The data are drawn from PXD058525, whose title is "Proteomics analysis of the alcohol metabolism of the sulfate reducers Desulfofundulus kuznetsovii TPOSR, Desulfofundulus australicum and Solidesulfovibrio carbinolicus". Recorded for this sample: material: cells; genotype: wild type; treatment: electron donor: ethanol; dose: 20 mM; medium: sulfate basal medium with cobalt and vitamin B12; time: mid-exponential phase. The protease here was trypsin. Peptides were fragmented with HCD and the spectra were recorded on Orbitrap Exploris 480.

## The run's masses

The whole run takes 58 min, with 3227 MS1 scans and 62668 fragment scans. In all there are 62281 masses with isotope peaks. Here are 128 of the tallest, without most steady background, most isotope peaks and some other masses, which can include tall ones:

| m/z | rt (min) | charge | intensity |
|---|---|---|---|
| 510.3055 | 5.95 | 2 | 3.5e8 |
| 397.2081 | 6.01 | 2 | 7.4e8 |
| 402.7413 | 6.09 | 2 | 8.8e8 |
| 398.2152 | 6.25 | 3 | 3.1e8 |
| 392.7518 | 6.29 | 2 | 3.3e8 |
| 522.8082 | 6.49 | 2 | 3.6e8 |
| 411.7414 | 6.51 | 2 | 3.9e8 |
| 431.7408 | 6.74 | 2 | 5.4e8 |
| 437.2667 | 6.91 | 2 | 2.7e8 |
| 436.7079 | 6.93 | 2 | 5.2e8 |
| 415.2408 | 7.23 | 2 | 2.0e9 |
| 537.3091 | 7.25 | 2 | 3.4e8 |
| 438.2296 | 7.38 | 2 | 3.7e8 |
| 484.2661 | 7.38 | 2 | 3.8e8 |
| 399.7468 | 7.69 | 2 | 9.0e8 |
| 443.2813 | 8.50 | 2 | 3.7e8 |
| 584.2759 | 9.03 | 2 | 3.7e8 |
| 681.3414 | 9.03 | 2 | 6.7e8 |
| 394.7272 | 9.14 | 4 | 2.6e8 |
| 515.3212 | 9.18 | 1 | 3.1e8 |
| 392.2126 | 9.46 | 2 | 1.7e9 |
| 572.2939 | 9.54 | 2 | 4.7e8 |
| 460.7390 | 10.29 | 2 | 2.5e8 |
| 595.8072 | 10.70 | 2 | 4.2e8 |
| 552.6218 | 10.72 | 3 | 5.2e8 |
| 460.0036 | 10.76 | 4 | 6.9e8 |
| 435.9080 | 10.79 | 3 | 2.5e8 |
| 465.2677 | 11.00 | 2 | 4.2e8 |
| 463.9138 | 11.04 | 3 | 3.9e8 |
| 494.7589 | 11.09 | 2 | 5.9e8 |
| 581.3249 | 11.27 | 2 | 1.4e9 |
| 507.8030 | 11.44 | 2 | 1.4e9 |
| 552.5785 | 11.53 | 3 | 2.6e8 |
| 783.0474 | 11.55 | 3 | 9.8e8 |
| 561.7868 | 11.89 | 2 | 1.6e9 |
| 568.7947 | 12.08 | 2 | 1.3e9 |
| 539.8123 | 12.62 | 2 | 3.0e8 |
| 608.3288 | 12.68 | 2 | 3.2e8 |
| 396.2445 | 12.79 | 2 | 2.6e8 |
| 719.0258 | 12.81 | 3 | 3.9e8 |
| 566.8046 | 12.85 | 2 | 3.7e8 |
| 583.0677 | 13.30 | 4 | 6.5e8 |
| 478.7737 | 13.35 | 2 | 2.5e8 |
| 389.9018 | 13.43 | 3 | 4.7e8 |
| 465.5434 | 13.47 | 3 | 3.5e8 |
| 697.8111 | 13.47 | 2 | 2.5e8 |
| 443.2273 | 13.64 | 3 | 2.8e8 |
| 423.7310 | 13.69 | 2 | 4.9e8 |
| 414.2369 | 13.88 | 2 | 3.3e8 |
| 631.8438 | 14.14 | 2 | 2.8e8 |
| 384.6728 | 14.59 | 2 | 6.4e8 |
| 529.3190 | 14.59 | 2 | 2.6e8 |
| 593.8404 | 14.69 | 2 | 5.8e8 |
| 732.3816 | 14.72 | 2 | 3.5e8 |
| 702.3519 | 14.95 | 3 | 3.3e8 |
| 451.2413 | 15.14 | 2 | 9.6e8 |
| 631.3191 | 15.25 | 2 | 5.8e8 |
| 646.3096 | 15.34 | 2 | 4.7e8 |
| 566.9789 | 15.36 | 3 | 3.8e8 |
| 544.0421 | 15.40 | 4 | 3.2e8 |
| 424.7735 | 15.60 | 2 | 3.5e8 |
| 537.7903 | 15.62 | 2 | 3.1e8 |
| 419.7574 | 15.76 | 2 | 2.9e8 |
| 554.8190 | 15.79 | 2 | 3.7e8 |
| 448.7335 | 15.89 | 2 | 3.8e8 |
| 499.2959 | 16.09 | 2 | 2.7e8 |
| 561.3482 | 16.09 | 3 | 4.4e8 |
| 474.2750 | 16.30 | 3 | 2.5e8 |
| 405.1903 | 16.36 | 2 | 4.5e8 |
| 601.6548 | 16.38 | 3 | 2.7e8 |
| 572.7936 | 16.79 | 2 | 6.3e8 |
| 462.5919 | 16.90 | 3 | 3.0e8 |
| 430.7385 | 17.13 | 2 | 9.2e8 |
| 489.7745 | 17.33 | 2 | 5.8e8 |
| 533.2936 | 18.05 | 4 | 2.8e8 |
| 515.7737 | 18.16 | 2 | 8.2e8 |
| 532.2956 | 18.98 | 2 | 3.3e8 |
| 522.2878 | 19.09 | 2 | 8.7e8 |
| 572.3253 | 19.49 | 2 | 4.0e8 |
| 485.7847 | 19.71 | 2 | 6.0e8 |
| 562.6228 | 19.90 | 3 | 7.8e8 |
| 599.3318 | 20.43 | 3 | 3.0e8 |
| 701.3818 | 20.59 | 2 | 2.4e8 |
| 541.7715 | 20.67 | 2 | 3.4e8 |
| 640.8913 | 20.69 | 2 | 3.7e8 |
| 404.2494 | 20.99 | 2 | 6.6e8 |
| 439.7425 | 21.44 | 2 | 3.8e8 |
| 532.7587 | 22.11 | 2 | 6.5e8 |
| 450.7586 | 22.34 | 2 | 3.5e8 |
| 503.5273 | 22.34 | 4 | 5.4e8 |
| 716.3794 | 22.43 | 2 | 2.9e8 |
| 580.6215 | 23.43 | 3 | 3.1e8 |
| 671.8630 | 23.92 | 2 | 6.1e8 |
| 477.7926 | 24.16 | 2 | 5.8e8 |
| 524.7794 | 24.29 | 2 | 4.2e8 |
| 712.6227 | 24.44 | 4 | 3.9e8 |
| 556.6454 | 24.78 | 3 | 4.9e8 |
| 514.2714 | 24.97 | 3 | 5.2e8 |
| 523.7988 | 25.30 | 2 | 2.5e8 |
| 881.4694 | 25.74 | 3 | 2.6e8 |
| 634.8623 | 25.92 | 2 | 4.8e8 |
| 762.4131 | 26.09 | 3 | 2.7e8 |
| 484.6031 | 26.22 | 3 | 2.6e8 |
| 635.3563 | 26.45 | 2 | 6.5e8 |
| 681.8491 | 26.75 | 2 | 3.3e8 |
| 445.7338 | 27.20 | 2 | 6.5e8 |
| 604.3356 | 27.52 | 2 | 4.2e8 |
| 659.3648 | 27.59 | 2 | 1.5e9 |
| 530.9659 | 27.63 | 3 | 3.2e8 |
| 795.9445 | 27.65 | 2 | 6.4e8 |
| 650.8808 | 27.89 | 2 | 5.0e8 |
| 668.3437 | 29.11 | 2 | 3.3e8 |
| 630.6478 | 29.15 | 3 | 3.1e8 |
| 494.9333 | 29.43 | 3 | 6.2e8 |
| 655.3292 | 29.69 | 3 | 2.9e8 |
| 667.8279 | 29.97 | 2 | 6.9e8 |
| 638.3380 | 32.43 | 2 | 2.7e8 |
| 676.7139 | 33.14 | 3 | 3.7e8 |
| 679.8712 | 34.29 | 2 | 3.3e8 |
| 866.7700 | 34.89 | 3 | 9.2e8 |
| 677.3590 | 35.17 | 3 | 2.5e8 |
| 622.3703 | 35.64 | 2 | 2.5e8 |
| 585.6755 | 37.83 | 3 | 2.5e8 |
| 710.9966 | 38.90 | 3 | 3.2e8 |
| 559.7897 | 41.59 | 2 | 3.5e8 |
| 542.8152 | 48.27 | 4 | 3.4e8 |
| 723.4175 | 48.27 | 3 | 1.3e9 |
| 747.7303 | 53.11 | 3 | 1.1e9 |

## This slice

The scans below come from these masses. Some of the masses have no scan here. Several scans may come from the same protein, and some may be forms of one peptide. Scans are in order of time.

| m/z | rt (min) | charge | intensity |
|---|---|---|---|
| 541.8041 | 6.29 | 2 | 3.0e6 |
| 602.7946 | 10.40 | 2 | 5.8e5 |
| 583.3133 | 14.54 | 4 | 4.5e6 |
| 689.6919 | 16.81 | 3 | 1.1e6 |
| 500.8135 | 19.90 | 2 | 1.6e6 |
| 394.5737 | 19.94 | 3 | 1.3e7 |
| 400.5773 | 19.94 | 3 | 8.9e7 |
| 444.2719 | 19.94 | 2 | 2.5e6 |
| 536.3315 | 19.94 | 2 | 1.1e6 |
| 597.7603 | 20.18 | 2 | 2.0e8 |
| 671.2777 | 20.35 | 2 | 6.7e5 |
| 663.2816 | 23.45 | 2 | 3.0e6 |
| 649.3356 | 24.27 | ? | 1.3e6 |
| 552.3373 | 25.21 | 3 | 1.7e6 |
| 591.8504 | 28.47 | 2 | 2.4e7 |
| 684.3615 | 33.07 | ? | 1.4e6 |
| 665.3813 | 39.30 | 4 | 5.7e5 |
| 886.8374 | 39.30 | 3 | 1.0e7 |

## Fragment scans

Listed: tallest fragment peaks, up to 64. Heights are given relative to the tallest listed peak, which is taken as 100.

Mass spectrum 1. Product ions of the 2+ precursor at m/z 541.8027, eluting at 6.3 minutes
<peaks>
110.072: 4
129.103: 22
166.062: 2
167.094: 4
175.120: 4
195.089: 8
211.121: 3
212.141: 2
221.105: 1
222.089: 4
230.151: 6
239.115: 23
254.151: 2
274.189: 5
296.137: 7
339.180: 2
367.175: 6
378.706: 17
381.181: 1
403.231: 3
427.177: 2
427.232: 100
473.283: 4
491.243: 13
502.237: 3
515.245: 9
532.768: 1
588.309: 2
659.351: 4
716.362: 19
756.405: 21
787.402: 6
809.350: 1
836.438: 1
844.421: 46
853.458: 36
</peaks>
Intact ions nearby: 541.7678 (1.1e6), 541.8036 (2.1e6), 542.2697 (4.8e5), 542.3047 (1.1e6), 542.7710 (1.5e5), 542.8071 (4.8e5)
Ions assigned: y1 +R at 175.12, y4 +VAQ at 473.28, y5 +D at 588.31, y6 +A at 659.35, y7 +P at 756.41, y7 2+ at 378.71, y8 +P at 853.46, y8 2+ at 427.23, b2 +TK at 230.15, y8-NH3 at 836.44, b2-H2O at 212.14, int(PPAD) at 381.18
Possible identities:
1. TKPPADVAQR	0.99

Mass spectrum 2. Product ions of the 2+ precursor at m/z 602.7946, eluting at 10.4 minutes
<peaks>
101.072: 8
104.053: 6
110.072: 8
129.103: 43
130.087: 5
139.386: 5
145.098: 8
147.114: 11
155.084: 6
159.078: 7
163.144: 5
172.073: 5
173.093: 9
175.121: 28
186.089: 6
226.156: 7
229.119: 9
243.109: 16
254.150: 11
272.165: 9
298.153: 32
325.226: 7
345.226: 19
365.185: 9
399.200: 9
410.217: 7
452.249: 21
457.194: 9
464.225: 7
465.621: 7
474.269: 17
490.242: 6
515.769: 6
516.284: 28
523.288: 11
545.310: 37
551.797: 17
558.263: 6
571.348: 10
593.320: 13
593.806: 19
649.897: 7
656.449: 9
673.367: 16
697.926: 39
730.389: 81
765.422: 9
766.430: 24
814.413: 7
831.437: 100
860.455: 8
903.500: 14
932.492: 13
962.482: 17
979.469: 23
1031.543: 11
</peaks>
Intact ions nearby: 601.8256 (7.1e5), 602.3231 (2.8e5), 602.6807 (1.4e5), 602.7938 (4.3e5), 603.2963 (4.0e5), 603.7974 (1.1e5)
Ions assigned: y1 +R at 175.12, y3 +AV at 345.23, y4 +E at 474.27, y5 +A at 545.31, y6 +Q at 673.37, y7 +G at 730.39, y8 +T at 831.44, y9 +M at 962.48, b3 +AGG at 186.09, b4 +G at 243.11, y8-NH3 at 814.41, y12-H2O 2+ at 558.26, b6-H2O at 457.19, a2 at 101.07, int(TG) at 159.08, int(GGG) at 172.07, immonium M at 104.05
Possible identities:
1. AGGGMTGQAEAVR	0.99

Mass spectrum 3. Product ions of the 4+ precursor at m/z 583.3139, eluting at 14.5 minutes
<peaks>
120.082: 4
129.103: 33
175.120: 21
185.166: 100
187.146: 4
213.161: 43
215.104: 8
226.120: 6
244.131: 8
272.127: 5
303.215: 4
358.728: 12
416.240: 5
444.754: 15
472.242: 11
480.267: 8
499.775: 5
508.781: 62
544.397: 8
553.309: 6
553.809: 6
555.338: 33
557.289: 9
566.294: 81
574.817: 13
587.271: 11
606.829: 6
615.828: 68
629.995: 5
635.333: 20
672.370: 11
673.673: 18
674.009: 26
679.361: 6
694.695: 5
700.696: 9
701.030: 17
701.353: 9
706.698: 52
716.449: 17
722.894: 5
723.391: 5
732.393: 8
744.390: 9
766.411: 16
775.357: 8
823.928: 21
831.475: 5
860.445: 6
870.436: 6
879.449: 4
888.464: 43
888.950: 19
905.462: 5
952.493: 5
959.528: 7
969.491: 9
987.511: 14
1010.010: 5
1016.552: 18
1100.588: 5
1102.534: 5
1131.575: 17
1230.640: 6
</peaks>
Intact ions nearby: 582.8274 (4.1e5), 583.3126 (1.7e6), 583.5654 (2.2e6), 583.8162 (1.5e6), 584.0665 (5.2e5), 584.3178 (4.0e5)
Ions assigned: no ion series assigned
Possible identities: unknown

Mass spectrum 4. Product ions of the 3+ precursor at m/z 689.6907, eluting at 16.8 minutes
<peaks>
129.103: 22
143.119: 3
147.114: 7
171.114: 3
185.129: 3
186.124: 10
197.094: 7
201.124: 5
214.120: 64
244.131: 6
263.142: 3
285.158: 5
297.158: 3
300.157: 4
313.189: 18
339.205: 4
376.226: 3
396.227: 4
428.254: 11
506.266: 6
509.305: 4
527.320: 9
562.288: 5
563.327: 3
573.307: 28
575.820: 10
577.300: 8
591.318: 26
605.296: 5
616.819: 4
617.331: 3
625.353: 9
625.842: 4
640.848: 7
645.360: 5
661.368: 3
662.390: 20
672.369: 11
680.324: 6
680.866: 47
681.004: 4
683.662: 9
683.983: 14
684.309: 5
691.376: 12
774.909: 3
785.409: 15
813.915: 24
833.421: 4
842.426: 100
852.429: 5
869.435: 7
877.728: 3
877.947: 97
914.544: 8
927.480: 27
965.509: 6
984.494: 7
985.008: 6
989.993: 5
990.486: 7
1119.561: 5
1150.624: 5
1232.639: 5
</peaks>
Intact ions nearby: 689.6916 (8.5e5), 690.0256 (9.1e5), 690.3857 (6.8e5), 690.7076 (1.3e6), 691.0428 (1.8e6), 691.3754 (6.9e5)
Ions assigned: y12 2+ at 640.85, y13 2+ +T at 691.38, y15 2+ +GM at 785.41, y16 2+ +G at 813.92, y17 2+ +G at 842.43, y18 2+ +A at 877.95, y19 2+ +V at 927.48, y20 2+ +N at 984.49, b2 +VN at 214.12, b3 +V at 313.19, y17-H2O 2+ at 833.42, y18-NH3 2+ at 869.44, b2-NH3 at 197.09, a2 at 186.12, int(VA-CO) at 143.12, int(VA) at 171.11, int(IS) at 201.12, int(NVA) at 285.16, int(EAV) at 300.16
Possible identities:
1. VNVAGGGMTGQAEAVRHGISR	0.90

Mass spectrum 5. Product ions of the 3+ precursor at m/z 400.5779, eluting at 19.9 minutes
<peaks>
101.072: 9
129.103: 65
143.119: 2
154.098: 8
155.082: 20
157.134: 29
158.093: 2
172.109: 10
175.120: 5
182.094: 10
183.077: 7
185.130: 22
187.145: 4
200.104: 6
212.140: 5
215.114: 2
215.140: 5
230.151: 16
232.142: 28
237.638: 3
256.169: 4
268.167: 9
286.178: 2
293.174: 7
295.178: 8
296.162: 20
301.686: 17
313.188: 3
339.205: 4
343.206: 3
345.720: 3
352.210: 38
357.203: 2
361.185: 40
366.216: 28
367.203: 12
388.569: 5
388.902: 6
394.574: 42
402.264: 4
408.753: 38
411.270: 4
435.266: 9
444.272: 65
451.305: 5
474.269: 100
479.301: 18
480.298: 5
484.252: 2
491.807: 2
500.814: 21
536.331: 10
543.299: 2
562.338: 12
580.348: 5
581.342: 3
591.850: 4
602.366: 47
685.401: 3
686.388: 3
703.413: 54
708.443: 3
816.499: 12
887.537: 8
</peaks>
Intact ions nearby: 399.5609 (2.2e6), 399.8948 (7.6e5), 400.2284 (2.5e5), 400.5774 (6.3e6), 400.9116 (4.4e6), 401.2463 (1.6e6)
Ions assigned: y1 +R at 175.12, y2 +G at 232.14, y3 +E at 361.19, y4 +L at 474.27, y4 2+ at 237.64, y5 +K at 602.37, y5 2+ at 301.69, y6 +T at 703.41, y6 2+ at 352.21, y7 +L at 816.50, y7 2+ at 408.75, y8 +A at 887.54, y8 2+ at 444.27, y9 2+ +L at 500.81, y10 2+ +A at 536.33, b2 +QA at 200.10, b3 +L at 313.19, y1-NH3 at 158.09, y2-NH3 at 215.11, y5-NH3 2+ at 293.17, y6-H2O at 685.40, y6-NH3 at 686.39, y6-H2O 2+ at 343.21, y8-H2O 2+ at 435.27, y9-H2O 2+ at 491.81, b2-H2O at 182.09, b2-NH3 at 183.08, b3-H2O at 295.18, b3-NH3 at 296.16, b4-H2O at 366.22, b4-NH3 at 367.20, b5-H2O at 479.30, b6-H2O at 580.35, b7-H2O at 708.44, b8-H2O 2+ at 411.27, a1 at 101.07, a2 at 172.11, precursor-H2O 3+ at 394.57, int(AL-CO) at 157.13, int(AL) at 185.13, int(LT-CO) at 187.15, int(TK-H2O) at 212.14, int(LT) at 215.14, int(TK) at 230.15, int(ALA) at 256.17, int(ALT-H2O) at 268.17, int(ALT) at 286.18
Possible identities:
1. QALALTKLEGR	0.99

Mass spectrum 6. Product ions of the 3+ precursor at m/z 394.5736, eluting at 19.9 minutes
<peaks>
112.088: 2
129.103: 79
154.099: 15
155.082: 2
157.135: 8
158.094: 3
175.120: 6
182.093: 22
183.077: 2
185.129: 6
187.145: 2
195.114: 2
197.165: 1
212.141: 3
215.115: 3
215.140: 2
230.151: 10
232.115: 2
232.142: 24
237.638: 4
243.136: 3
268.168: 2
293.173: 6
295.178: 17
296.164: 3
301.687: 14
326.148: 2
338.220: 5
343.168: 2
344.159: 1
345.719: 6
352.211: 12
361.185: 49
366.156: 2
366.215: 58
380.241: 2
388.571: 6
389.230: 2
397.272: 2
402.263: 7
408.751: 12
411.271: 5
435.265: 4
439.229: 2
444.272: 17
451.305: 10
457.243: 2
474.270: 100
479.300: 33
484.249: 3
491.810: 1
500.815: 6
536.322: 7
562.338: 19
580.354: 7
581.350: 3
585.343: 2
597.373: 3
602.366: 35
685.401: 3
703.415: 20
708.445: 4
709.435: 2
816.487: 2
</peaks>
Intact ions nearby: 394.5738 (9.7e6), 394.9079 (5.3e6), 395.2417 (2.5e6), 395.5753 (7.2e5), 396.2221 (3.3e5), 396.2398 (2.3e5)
Ions assigned: no ion series assigned
Possible identities: unidentified

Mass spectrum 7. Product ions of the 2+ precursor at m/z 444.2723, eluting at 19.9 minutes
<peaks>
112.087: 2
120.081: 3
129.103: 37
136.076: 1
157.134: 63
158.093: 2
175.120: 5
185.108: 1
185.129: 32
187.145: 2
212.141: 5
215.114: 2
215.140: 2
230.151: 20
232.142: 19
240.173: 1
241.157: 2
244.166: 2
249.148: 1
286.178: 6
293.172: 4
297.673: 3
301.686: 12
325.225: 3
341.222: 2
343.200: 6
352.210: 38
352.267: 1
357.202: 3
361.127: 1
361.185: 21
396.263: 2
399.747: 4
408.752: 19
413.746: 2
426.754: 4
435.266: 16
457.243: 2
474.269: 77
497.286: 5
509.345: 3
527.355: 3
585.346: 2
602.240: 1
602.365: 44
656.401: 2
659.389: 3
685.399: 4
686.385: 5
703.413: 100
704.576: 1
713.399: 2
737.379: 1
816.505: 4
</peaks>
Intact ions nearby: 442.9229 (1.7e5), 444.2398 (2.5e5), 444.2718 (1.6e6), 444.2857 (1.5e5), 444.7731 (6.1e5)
Relative to scan 5, the neutral mass is about 312.18 Da lighter. The two peak together, so the shorter may have broken off the longer in the ion source. Shared peaks include scan 5's y3, y4, y5, y5 2+, y6, y6 2+, y7 and y7 2+.
Ions assigned: y1 +R at 175.12, y2 +G at 232.14, y3 +E at 361.19, y4 +L at 474.27, y5 +K at 602.37, y5 2+ at 301.69, y6 +T at 703.41, y6 2+ at 352.21, y7 +L at 816.51, y7 2+ at 408.75, b2 +AL at 185.13, b3 +T at 286.18, b5 +KL at 527.36, b6 +E at 656.40, y1-NH3 at 158.09, y2-NH3 at 215.11, y4-NH3 at 457.24, y5-NH3 2+ at 293.17, y6-H2O at 685.40, y6-NH3 at 686.39, y7-H2O 2+ at 399.75, b4-H2O at 396.26, b5-H2O at 509.35, a2 at 157.13, precursor-H2O 2+ at 435.27, int(LT-CO) at 187.15, int(TK-H2O) at 212.14, int(LT) at 215.14, int(TK) at 230.15, immonium R-NH3 at 112.09
Possible identities:
1. ALTKLEGR	0.99

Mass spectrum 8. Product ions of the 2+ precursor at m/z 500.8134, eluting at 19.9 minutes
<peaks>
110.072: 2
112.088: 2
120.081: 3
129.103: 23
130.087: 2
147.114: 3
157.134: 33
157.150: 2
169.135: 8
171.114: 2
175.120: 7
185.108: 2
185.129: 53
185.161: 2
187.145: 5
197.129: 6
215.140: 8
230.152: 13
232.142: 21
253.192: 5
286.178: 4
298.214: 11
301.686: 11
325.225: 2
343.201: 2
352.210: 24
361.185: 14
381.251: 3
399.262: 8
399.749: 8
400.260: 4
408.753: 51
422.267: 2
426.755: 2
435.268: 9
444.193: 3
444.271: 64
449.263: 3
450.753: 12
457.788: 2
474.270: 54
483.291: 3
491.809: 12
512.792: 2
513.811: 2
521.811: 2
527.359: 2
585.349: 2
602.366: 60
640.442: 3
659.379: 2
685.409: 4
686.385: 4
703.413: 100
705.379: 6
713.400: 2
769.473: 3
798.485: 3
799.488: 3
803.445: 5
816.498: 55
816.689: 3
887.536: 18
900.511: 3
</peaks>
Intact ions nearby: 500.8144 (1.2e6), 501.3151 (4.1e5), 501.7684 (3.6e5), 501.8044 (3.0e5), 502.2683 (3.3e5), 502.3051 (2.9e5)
Relative to scan 7, this peptide measures about 113.08 Da heavier. Recurring here: that scan's y3, y4, y5, y5 2+, y6, y6 2+, y7 and y7 2+. Moved by the same mass: that scan's b2 to 298.21 (b3 here), b3 to 399.26 (b4 here), b5 to 640.44 (b6 here).
Ions assigned: y1 +R at 175.12, y2 +G at 232.14, y3 +E at 361.19, y4 +L at 474.27, y5 +K at 602.37, y5 2+ at 301.69, y6 +T at 703.41, y6 2+ at 352.21, y7 +L at 816.50, y7 2+ at 408.75, y8 +A at 887.54, y8 2+ at 444.27, b2 +LA at 185.13, b3 +L at 298.21, b4 +T at 399.26, b5 +K at 527.36, b6 +L at 640.44, y6-H2O at 685.41, y6-NH3 at 686.39, y6-H2O 2+ at 343.20, y7-H2O at 798.49, y7-H2O 2+ at 399.75, y8-H2O 2+ at 435.27, b4-H2O at 381.25, a2 at 157.13, precursor-H2O 2+ at 491.81, int(LT-CO) at 187.15, int(LT-H2O) at 197.13, int(LT) at 215.14, int(TK) at 230.15, int(ALT) at 286.18, immonium R-NH3 at 112.09
Possible identities:
1. LALTKLEGR	0.99

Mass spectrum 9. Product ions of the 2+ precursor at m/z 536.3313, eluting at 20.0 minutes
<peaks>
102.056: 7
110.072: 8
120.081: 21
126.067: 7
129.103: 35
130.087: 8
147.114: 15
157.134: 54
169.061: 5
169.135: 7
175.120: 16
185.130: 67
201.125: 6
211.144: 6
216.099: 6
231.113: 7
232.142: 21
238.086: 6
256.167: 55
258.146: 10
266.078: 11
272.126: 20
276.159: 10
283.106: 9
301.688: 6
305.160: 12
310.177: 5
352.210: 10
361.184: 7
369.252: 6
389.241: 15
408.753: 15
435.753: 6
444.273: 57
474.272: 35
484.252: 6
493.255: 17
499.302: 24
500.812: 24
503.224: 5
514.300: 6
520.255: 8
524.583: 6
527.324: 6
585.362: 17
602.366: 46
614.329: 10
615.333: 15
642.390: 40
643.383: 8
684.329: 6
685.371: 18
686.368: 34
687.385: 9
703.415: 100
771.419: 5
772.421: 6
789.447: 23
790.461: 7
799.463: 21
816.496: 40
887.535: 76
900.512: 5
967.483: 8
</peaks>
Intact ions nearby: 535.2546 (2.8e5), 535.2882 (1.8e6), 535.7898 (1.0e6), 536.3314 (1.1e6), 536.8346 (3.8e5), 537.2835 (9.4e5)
Relative to scan 8, the neutral mass is about 71.04 Da heavier. Shared peaks include that scan's y5, y5 2+, y6, y6 2+, y7, y7 2+, y8 and y8 2+. Shifted by that mass: that scan's b2 to 256.17 (b3 here), b3 to 369.25 (b4 here).
Ions assigned: y1 +R at 175.12, y2 +G at 232.14, y3 +E at 361.18, y4 +L at 474.27, y5 +K at 602.37, y5 2+ at 301.69, y6 +T at 703.42, y6 2+ at 352.21, y7 +L at 816.50, y7 2+ at 408.75, y8 +A at 887.54, y8 2+ at 444.27, y9 2+ +L at 500.81, b2 +AL at 185.13, b3 +A at 256.17, b4 +L at 369.25, y7-NH3 at 799.46, y8-NH3 2+ at 435.75, a2 at 157.13, precursor-H2O 2+ at 527.32, immonium E at 102.06
Possible identities:
1. ALALTKLEGR	0.99

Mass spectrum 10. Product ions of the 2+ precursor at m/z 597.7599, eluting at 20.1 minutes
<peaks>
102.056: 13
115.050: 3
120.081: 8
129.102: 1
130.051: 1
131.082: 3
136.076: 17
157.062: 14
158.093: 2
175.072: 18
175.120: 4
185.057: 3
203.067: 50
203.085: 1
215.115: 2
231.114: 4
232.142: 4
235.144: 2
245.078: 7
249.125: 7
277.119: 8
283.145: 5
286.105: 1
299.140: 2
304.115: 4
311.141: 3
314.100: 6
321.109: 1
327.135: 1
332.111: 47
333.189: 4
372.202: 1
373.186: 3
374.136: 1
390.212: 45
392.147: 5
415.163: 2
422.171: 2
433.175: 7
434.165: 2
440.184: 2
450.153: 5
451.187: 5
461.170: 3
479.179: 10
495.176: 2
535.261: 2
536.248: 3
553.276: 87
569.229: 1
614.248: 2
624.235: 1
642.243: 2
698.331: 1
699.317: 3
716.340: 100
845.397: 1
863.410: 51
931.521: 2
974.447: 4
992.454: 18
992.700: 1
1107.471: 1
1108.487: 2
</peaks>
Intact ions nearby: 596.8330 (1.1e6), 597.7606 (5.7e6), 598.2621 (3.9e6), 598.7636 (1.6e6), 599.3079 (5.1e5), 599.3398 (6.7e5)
Ions assigned: y1 +R at 175.12, y2 +G at 232.14, y3 +T at 333.19, y4 +G at 390.21, y5 +Y at 553.28, y6 +Y at 716.34, y7 +F at 863.41, y8 +E at 992.45, y9 +D at 1107.47, b2 +SD at 203.07, b3 +E at 332.11, b4 +F at 479.18, b5 +Y at 642.24, y1-NH3 at 158.09, y2-NH3 at 215.12, y4-H2O at 372.20, y4-NH3 at 373.19, y5-H2O at 535.26, y5-NH3 at 536.25, y6-H2O at 698.33, y6-NH3 at 699.32, y7-H2O at 845.40, y8-H2O at 974.45, b2-H2O at 185.06, b3-H2O at 314.10, b4-H2O at 461.17, b5-H2O at 624.24, a2 at 175.07, a3 at 304.12, a4 at 451.19, a5 at 614.25, int(DE) at 245.08, int(EF-CO) at 249.13, int(EF) at 277.12, int(FY-CO) at 283.15, int(YY-CO) at 299.14, int(FY) at 311.14, int(YY) at 327.14, int(DEF-H2O) at 374.14, int(DEF) at 392.15, int(EFY-H2O) at 422.17, int(EFY) at 440.18, immonium E at 102.06, immonium F at 120.08, immonium Y at 136.08
Possible identities:
1. SDEFYYGTGR	0.99

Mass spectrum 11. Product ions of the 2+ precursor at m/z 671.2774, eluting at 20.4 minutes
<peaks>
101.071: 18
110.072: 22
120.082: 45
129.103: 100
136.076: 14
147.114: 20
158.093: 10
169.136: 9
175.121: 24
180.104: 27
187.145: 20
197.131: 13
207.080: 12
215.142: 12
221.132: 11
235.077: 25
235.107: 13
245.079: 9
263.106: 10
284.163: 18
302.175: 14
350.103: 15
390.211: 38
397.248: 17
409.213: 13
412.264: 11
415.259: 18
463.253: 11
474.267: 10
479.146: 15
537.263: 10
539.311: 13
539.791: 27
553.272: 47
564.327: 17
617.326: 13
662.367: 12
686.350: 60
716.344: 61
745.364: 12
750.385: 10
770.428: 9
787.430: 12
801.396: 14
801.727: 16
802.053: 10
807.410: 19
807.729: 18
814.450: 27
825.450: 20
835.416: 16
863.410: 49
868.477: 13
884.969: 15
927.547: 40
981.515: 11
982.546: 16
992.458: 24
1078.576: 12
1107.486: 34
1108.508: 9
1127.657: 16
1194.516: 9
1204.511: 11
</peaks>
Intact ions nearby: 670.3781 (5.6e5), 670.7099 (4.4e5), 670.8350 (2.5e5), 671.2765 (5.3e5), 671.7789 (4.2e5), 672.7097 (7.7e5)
Compared with scan 10, the neutral mass is about 147.03 Da heavier. Recurring here: that scan's y1, y4, y5, y6, y7, y8 and y9. Shifted by that mass: scan 10's b2 to 350.10 (b3 here), b3 to 479.15 (b4 here).
Ions assigned: y1 +R at 175.12, y4 +GTG at 390.21, y5 +Y at 553.27, y6 +Y at 716.34, y7 +F at 863.41, y8 +E at 992.46, y9 +D at 1107.49, y10 +S at 1194.52, b2 +M(+15.99)S at 235.08, b3 +D at 350.10, b4 +E at 479.15, y1-NH3 at 158.09, a2 at 207.08, immonium F at 120.08, immonium Y at 136.08
Possible identities:
1. M(+15.99)SDEFYYGTGR	0.99
Probable co-eluting peptide: TLSIIKPDAVER (2+), giving b2 at 215.14, b3 at 302.18, b4 at 415.26, y4 at 474.27, y6 at 686.35, y7 at 814.45, y10 at 1127.66

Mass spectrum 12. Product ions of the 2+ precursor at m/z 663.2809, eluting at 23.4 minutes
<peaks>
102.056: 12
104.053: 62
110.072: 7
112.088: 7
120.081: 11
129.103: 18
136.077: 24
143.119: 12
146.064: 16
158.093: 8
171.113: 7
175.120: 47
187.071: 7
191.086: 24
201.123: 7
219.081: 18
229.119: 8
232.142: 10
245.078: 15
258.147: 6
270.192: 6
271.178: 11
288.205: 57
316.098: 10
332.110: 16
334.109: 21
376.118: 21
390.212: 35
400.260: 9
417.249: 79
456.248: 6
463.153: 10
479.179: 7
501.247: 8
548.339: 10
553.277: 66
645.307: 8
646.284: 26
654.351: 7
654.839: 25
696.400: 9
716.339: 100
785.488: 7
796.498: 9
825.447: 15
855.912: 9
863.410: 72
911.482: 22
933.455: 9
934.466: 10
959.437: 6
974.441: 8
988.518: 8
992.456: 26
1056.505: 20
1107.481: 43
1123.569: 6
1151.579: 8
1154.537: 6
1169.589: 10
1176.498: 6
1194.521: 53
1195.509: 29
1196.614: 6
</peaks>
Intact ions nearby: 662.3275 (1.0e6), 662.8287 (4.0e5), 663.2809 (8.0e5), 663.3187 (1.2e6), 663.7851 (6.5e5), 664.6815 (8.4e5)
Against scan 11, this peptide measures about 15.99 Da lighter. Shared peaks include that scan's y1, y4, y5, y6, y7, y8, y9 and y10. Moved by the same mass: that scan's b2 to 219.08, b3 to 334.11, b4 to 463.15.
Ions assigned: y1 +R at 175.12, y2 +G at 232.14, y4 +GT at 390.21, y5 +Y at 553.28, y6 +Y at 716.34, y7 +F at 863.41, y8 +E at 992.46, y9 +D at 1107.48, y10 +S at 1194.52, b2 +MS at 219.08, b3 +D at 334.11, b4 +E at 463.15, y1-NH3 at 158.09, y8-H2O at 974.44, y10-H2O at 1176.50, b3-H2O at 316.10, a2 at 191.09, int(DE) at 245.08, int(SDE) at 332.11, int(SDEF) at 479.18, immonium E at 102.06, immonium M at 104.05, immonium R-NH3 at 112.09, immonium F at 120.08, immonium Y at 136.08
Possible identities:
1. MSDEFYYGTGR	0.99
Probable co-eluting peptide: RIPSIEEYYR (2+), giving b2 at 270.19, y3 at 501.25, b7 at 825.45, b8 at 988.52, y8 at 1056.51, b9 at 1151.58, y9 at 1169.59

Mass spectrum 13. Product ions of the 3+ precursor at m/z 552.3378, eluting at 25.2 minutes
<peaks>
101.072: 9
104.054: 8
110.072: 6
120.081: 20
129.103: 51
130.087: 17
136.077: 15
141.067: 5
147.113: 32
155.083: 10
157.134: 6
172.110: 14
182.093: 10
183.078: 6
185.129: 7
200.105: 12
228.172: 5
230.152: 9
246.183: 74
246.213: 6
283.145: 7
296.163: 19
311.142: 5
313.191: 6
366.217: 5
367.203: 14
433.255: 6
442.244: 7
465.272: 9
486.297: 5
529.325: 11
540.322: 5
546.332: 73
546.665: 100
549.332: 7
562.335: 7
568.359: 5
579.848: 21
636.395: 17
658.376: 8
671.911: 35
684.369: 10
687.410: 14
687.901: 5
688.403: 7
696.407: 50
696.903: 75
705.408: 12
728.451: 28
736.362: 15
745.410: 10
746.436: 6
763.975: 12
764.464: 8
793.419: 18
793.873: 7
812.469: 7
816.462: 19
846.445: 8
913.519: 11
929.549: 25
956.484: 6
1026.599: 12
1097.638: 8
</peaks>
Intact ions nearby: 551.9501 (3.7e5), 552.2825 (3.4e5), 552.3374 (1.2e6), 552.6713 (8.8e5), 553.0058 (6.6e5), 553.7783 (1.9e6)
Relative to scan 5, the neutral mass is about 455.28 Da heavier. Recurring here: scan 5's b2 and b3. Moved by the same mass, divided by the ion's charge: scan 5's y2 to 687.41 (y6 here), y3 to 816.46 (y7 here), y4 to 929.55 (y8 here), y4 2+ to 465.27 (y8 2+ here), y5 2+ to 529.33 (y9 2+ here).
Ions assigned: y1 +K at 147.11, y2 +V at 246.18, y6 at 687.41, y7 +E at 816.46, y8 +L at 929.55, y8 2+ at 465.27, y9 2+ +K at 529.33, y10 2+ +T at 579.85, y11 2+ +L at 636.40, y12 2+ +A at 671.91, y13 2+ +L at 728.45, y14 2+ +A at 763.98, b2 +QA at 200.11, b3 +L at 313.19, b13 2+ at 705.41, y1-H2O at 129.10, y1-NH3 at 130.09, y2-H2O at 228.17, b2-H2O at 182.09, b2-NH3 at 183.08, b3-NH3 at 296.16, b4-H2O at 366.22, b4-NH3 at 367.20, b13-H2O 2+ at 696.41, b13-NH3 2+ at 696.90, b14-NH3 2+ at 746.44, a1 at 101.07, a2 at 172.11, precursor-H2O 3+ at 546.33, precursor-NH3 3+ at 546.67, int(AL-CO) at 157.13, int(AL) at 185.13, int(TK) at 230.15, int(GRLD) at 442.24
Possible identities:
1. QALALTKLEGRLDVK	0.99

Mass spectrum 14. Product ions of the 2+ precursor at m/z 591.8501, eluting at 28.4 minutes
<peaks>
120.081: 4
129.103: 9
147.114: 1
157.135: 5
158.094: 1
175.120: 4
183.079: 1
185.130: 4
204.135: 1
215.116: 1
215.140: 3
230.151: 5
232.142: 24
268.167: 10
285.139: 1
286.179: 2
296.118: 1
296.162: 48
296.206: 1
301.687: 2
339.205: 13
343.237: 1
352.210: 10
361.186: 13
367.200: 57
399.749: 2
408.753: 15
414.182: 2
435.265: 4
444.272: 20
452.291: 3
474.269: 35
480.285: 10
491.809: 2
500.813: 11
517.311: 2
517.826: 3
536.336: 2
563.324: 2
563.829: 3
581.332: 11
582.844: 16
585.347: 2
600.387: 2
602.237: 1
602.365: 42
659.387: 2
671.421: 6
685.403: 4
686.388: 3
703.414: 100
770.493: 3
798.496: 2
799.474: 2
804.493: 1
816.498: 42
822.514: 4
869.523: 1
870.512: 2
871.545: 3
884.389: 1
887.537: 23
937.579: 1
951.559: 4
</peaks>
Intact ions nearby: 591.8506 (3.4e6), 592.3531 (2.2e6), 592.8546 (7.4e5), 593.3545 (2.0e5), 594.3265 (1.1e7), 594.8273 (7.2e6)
Relative to scan 5, this peptide measures about 17.03 Da lighter. Recurring here: scan 5's y6, y6 2+, y7, y7 2+, y8, y8 2+, y9 2+ and y10 2+. Moved by the same mass: that scan's b2 to 183.08, b3 to 296.16.
Ions assigned: y1 +R at 175.12, y2 +G at 232.14, y3 +E at 361.19, y4 +L at 474.27, y5 +K at 602.37, y5 2+ at 301.69, y6 +T at 703.41, y6 2+ at 352.21, y7 +L at 816.50, y7 2+ at 408.75, y8 +A at 887.54, y8 2+ at 444.27, y9 2+ +L at 500.81, y10 2+ +A at 536.34, b2 +(-17.03)-QA at 183.08, b3 +L at 296.16, b4 +A at 367.20, b5 +L at 480.29, b6 +T at 581.33, b8 +KL at 822.51, b9 +E at 951.56, y1-NH3 at 158.09, y2-NH3 at 215.12, y6-H2O at 685.40, y6-NH3 at 686.39, y7-H2O at 798.50, y7-NH3 at 799.47, y7-H2O 2+ at 399.75, y8-H2O at 869.52, y8-NH3 at 870.51, y8-H2O 2+ at 435.27, y9-H2O 2+ at 491.81, b6-H2O at 563.32, a3 at 268.17, a4 at 339.21, a5 at 452.29, precursor-H2O 2+ at 582.84, int(AL-CO) at 157.14, int(AL) at 185.13, int(LT) at 215.14, int(TK) at 230.15, int(ALT) at 286.18, int(LTK) at 343.24
Possible identities:
1. (-17.03)-QALALTKLEGR	0.99

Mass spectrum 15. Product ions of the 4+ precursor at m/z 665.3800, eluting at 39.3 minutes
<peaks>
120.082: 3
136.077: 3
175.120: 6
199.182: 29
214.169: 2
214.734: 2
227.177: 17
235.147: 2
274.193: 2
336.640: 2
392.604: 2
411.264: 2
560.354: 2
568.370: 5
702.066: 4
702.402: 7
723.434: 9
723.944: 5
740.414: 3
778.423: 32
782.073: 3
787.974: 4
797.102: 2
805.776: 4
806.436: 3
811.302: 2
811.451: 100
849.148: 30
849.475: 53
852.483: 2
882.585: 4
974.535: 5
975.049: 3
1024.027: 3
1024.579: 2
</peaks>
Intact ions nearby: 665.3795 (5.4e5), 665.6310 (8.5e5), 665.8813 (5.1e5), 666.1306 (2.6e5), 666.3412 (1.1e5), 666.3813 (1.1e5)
Ions assigned: y1 +R at 175.12, y2 +V at 274.19, y8 at 882.59, y10 2+ +PR at 568.37, y12 2+ +YF at 723.43, y13 2+ +E at 787.97, y14 2+ +E at 852.48, y16 2+ +PF at 974.54, y17 3+ +R at 702.07, y18 3+ +D at 740.41, y19 3+ +N at 778.42, y20 3+ +V at 811.45, y21 3+ +L at 849.15, b2 +IL at 227.18, a2 at 199.18, immonium F at 120.08, immonium Y at 136.08, y17 3+ iso1 at 702.40, y21 3+ iso1 at 849.48
Possible identities:
1. ILVNDRPFEEYFPRPTLLAIVR	0.99

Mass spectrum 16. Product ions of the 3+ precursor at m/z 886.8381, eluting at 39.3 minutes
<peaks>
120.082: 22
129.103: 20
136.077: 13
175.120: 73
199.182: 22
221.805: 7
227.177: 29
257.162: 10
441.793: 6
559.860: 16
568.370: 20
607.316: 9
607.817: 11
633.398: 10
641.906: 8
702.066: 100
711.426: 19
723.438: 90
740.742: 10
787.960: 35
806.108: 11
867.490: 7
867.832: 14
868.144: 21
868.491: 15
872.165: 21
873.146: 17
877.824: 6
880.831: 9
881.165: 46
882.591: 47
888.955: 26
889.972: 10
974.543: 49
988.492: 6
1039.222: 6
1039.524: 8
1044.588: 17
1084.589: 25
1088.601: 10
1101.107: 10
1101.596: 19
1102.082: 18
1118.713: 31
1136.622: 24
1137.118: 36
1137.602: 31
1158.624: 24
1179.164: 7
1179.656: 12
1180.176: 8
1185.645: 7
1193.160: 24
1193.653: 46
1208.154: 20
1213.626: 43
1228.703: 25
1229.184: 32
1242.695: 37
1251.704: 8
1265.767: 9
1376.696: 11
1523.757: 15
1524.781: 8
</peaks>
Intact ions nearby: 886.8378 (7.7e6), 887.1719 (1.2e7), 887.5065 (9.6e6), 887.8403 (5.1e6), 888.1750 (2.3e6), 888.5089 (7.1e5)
The same neutral mass as scan 15, in a different charge state and at about the same time. Recurring here: that scan's b2, y1, y8, y10 2+, y12 2+, y13 2+ and y16 2+.
Ions assigned: y1 +R at 175.12, y8 at 882.59, y8 2+ at 441.79, y10 2+ +PR at 568.37, y11 2+ +F at 641.91, y12 2+ +Y at 723.44, y13 2+ +E at 787.96, y16 2+ +PFE at 974.54, b2 +IL at 227.18, b6 at 711.43, b9 +PFE at 1084.59, b10 +E at 1213.63, b10 2+ at 607.32, b11 +Y at 1376.70, b12 +F at 1523.76, b14 2+ +PR at 888.96, b18 2+ at 1101.11, b19 2+ +A at 1136.62, b20 2+ +I at 1193.16, b21 2+ +V at 1242.70, y2-NH3 at 257.16, y10-NH3 at 1118.71, y10-NH3 2+ at 559.86, y11-NH3 at 1265.77, y11-NH3 2+ at 633.40, y18-NH3 2+ at 1101.60, y19-NH3 2+ at 1158.62, y20-NH3 2+ at 1208.15, a2 at 199.18, precursor-H2O 3+ at 880.83, precursor-NH3 3+ at 881.17, immonium F at 120.08, immonium Y at 136.08, b10 2+ iso1 at 607.82, b19 2+ iso1 at 1137.12, b20 2+ iso1 at 1193.65
Possible identities:
1. ILVNDRPFEEYFPRPTLLAIVR	0.99

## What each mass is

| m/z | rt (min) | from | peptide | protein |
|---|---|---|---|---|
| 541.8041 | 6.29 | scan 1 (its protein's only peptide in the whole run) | TKPPADVAQR | Transcriptional regulator (A0A4P6HK12) (rests on one peptide) |
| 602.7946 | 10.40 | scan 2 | AGGGMTGQAEAVR | rpsI |
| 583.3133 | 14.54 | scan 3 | not assigned | - |
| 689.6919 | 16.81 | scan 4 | VNVAGGGMTGQAEAVRHGISR | rpsI |
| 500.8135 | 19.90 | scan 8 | LALTKLEGR | rpsI |
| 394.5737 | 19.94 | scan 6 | not assigned | - |
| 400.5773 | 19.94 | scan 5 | QALALTKLEGR | rpsI |
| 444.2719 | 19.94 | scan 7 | ALTKLEGR | rpsI |
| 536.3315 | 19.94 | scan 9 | ALALTKLEGR | rpsI |
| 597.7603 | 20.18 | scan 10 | SDEFYYGTGR | rpsI |
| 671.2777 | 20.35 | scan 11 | M(+15.99)SDEFYYGTGR | rpsI |
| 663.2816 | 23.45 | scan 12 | MSDEFYYGTGR | rpsI |
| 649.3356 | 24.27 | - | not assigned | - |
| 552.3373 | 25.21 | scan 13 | QALALTKLEGRLDVK | rpsI |
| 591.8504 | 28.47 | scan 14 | (-17.03)-QALALTKLEGR | rpsI |
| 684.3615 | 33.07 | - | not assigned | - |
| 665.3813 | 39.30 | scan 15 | ILVNDRPFEEYFPRPTLLAIVR | rpsI |
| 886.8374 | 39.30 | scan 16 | ILVNDRPFEEYFPRPTLLAIVR | rpsI |

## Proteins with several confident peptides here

- Scans 2, 4, 5, 7, 8, 9, 10, 11, 12, 13, 14, 15 and 16: 10 peptides of Small ribosomal subunit protein uS9 (rpsI, A0A4P6HSB2, Solidesulfovibrio carbinolicus). These scans cover residues 1-11 and 28-85 of its 130 residues.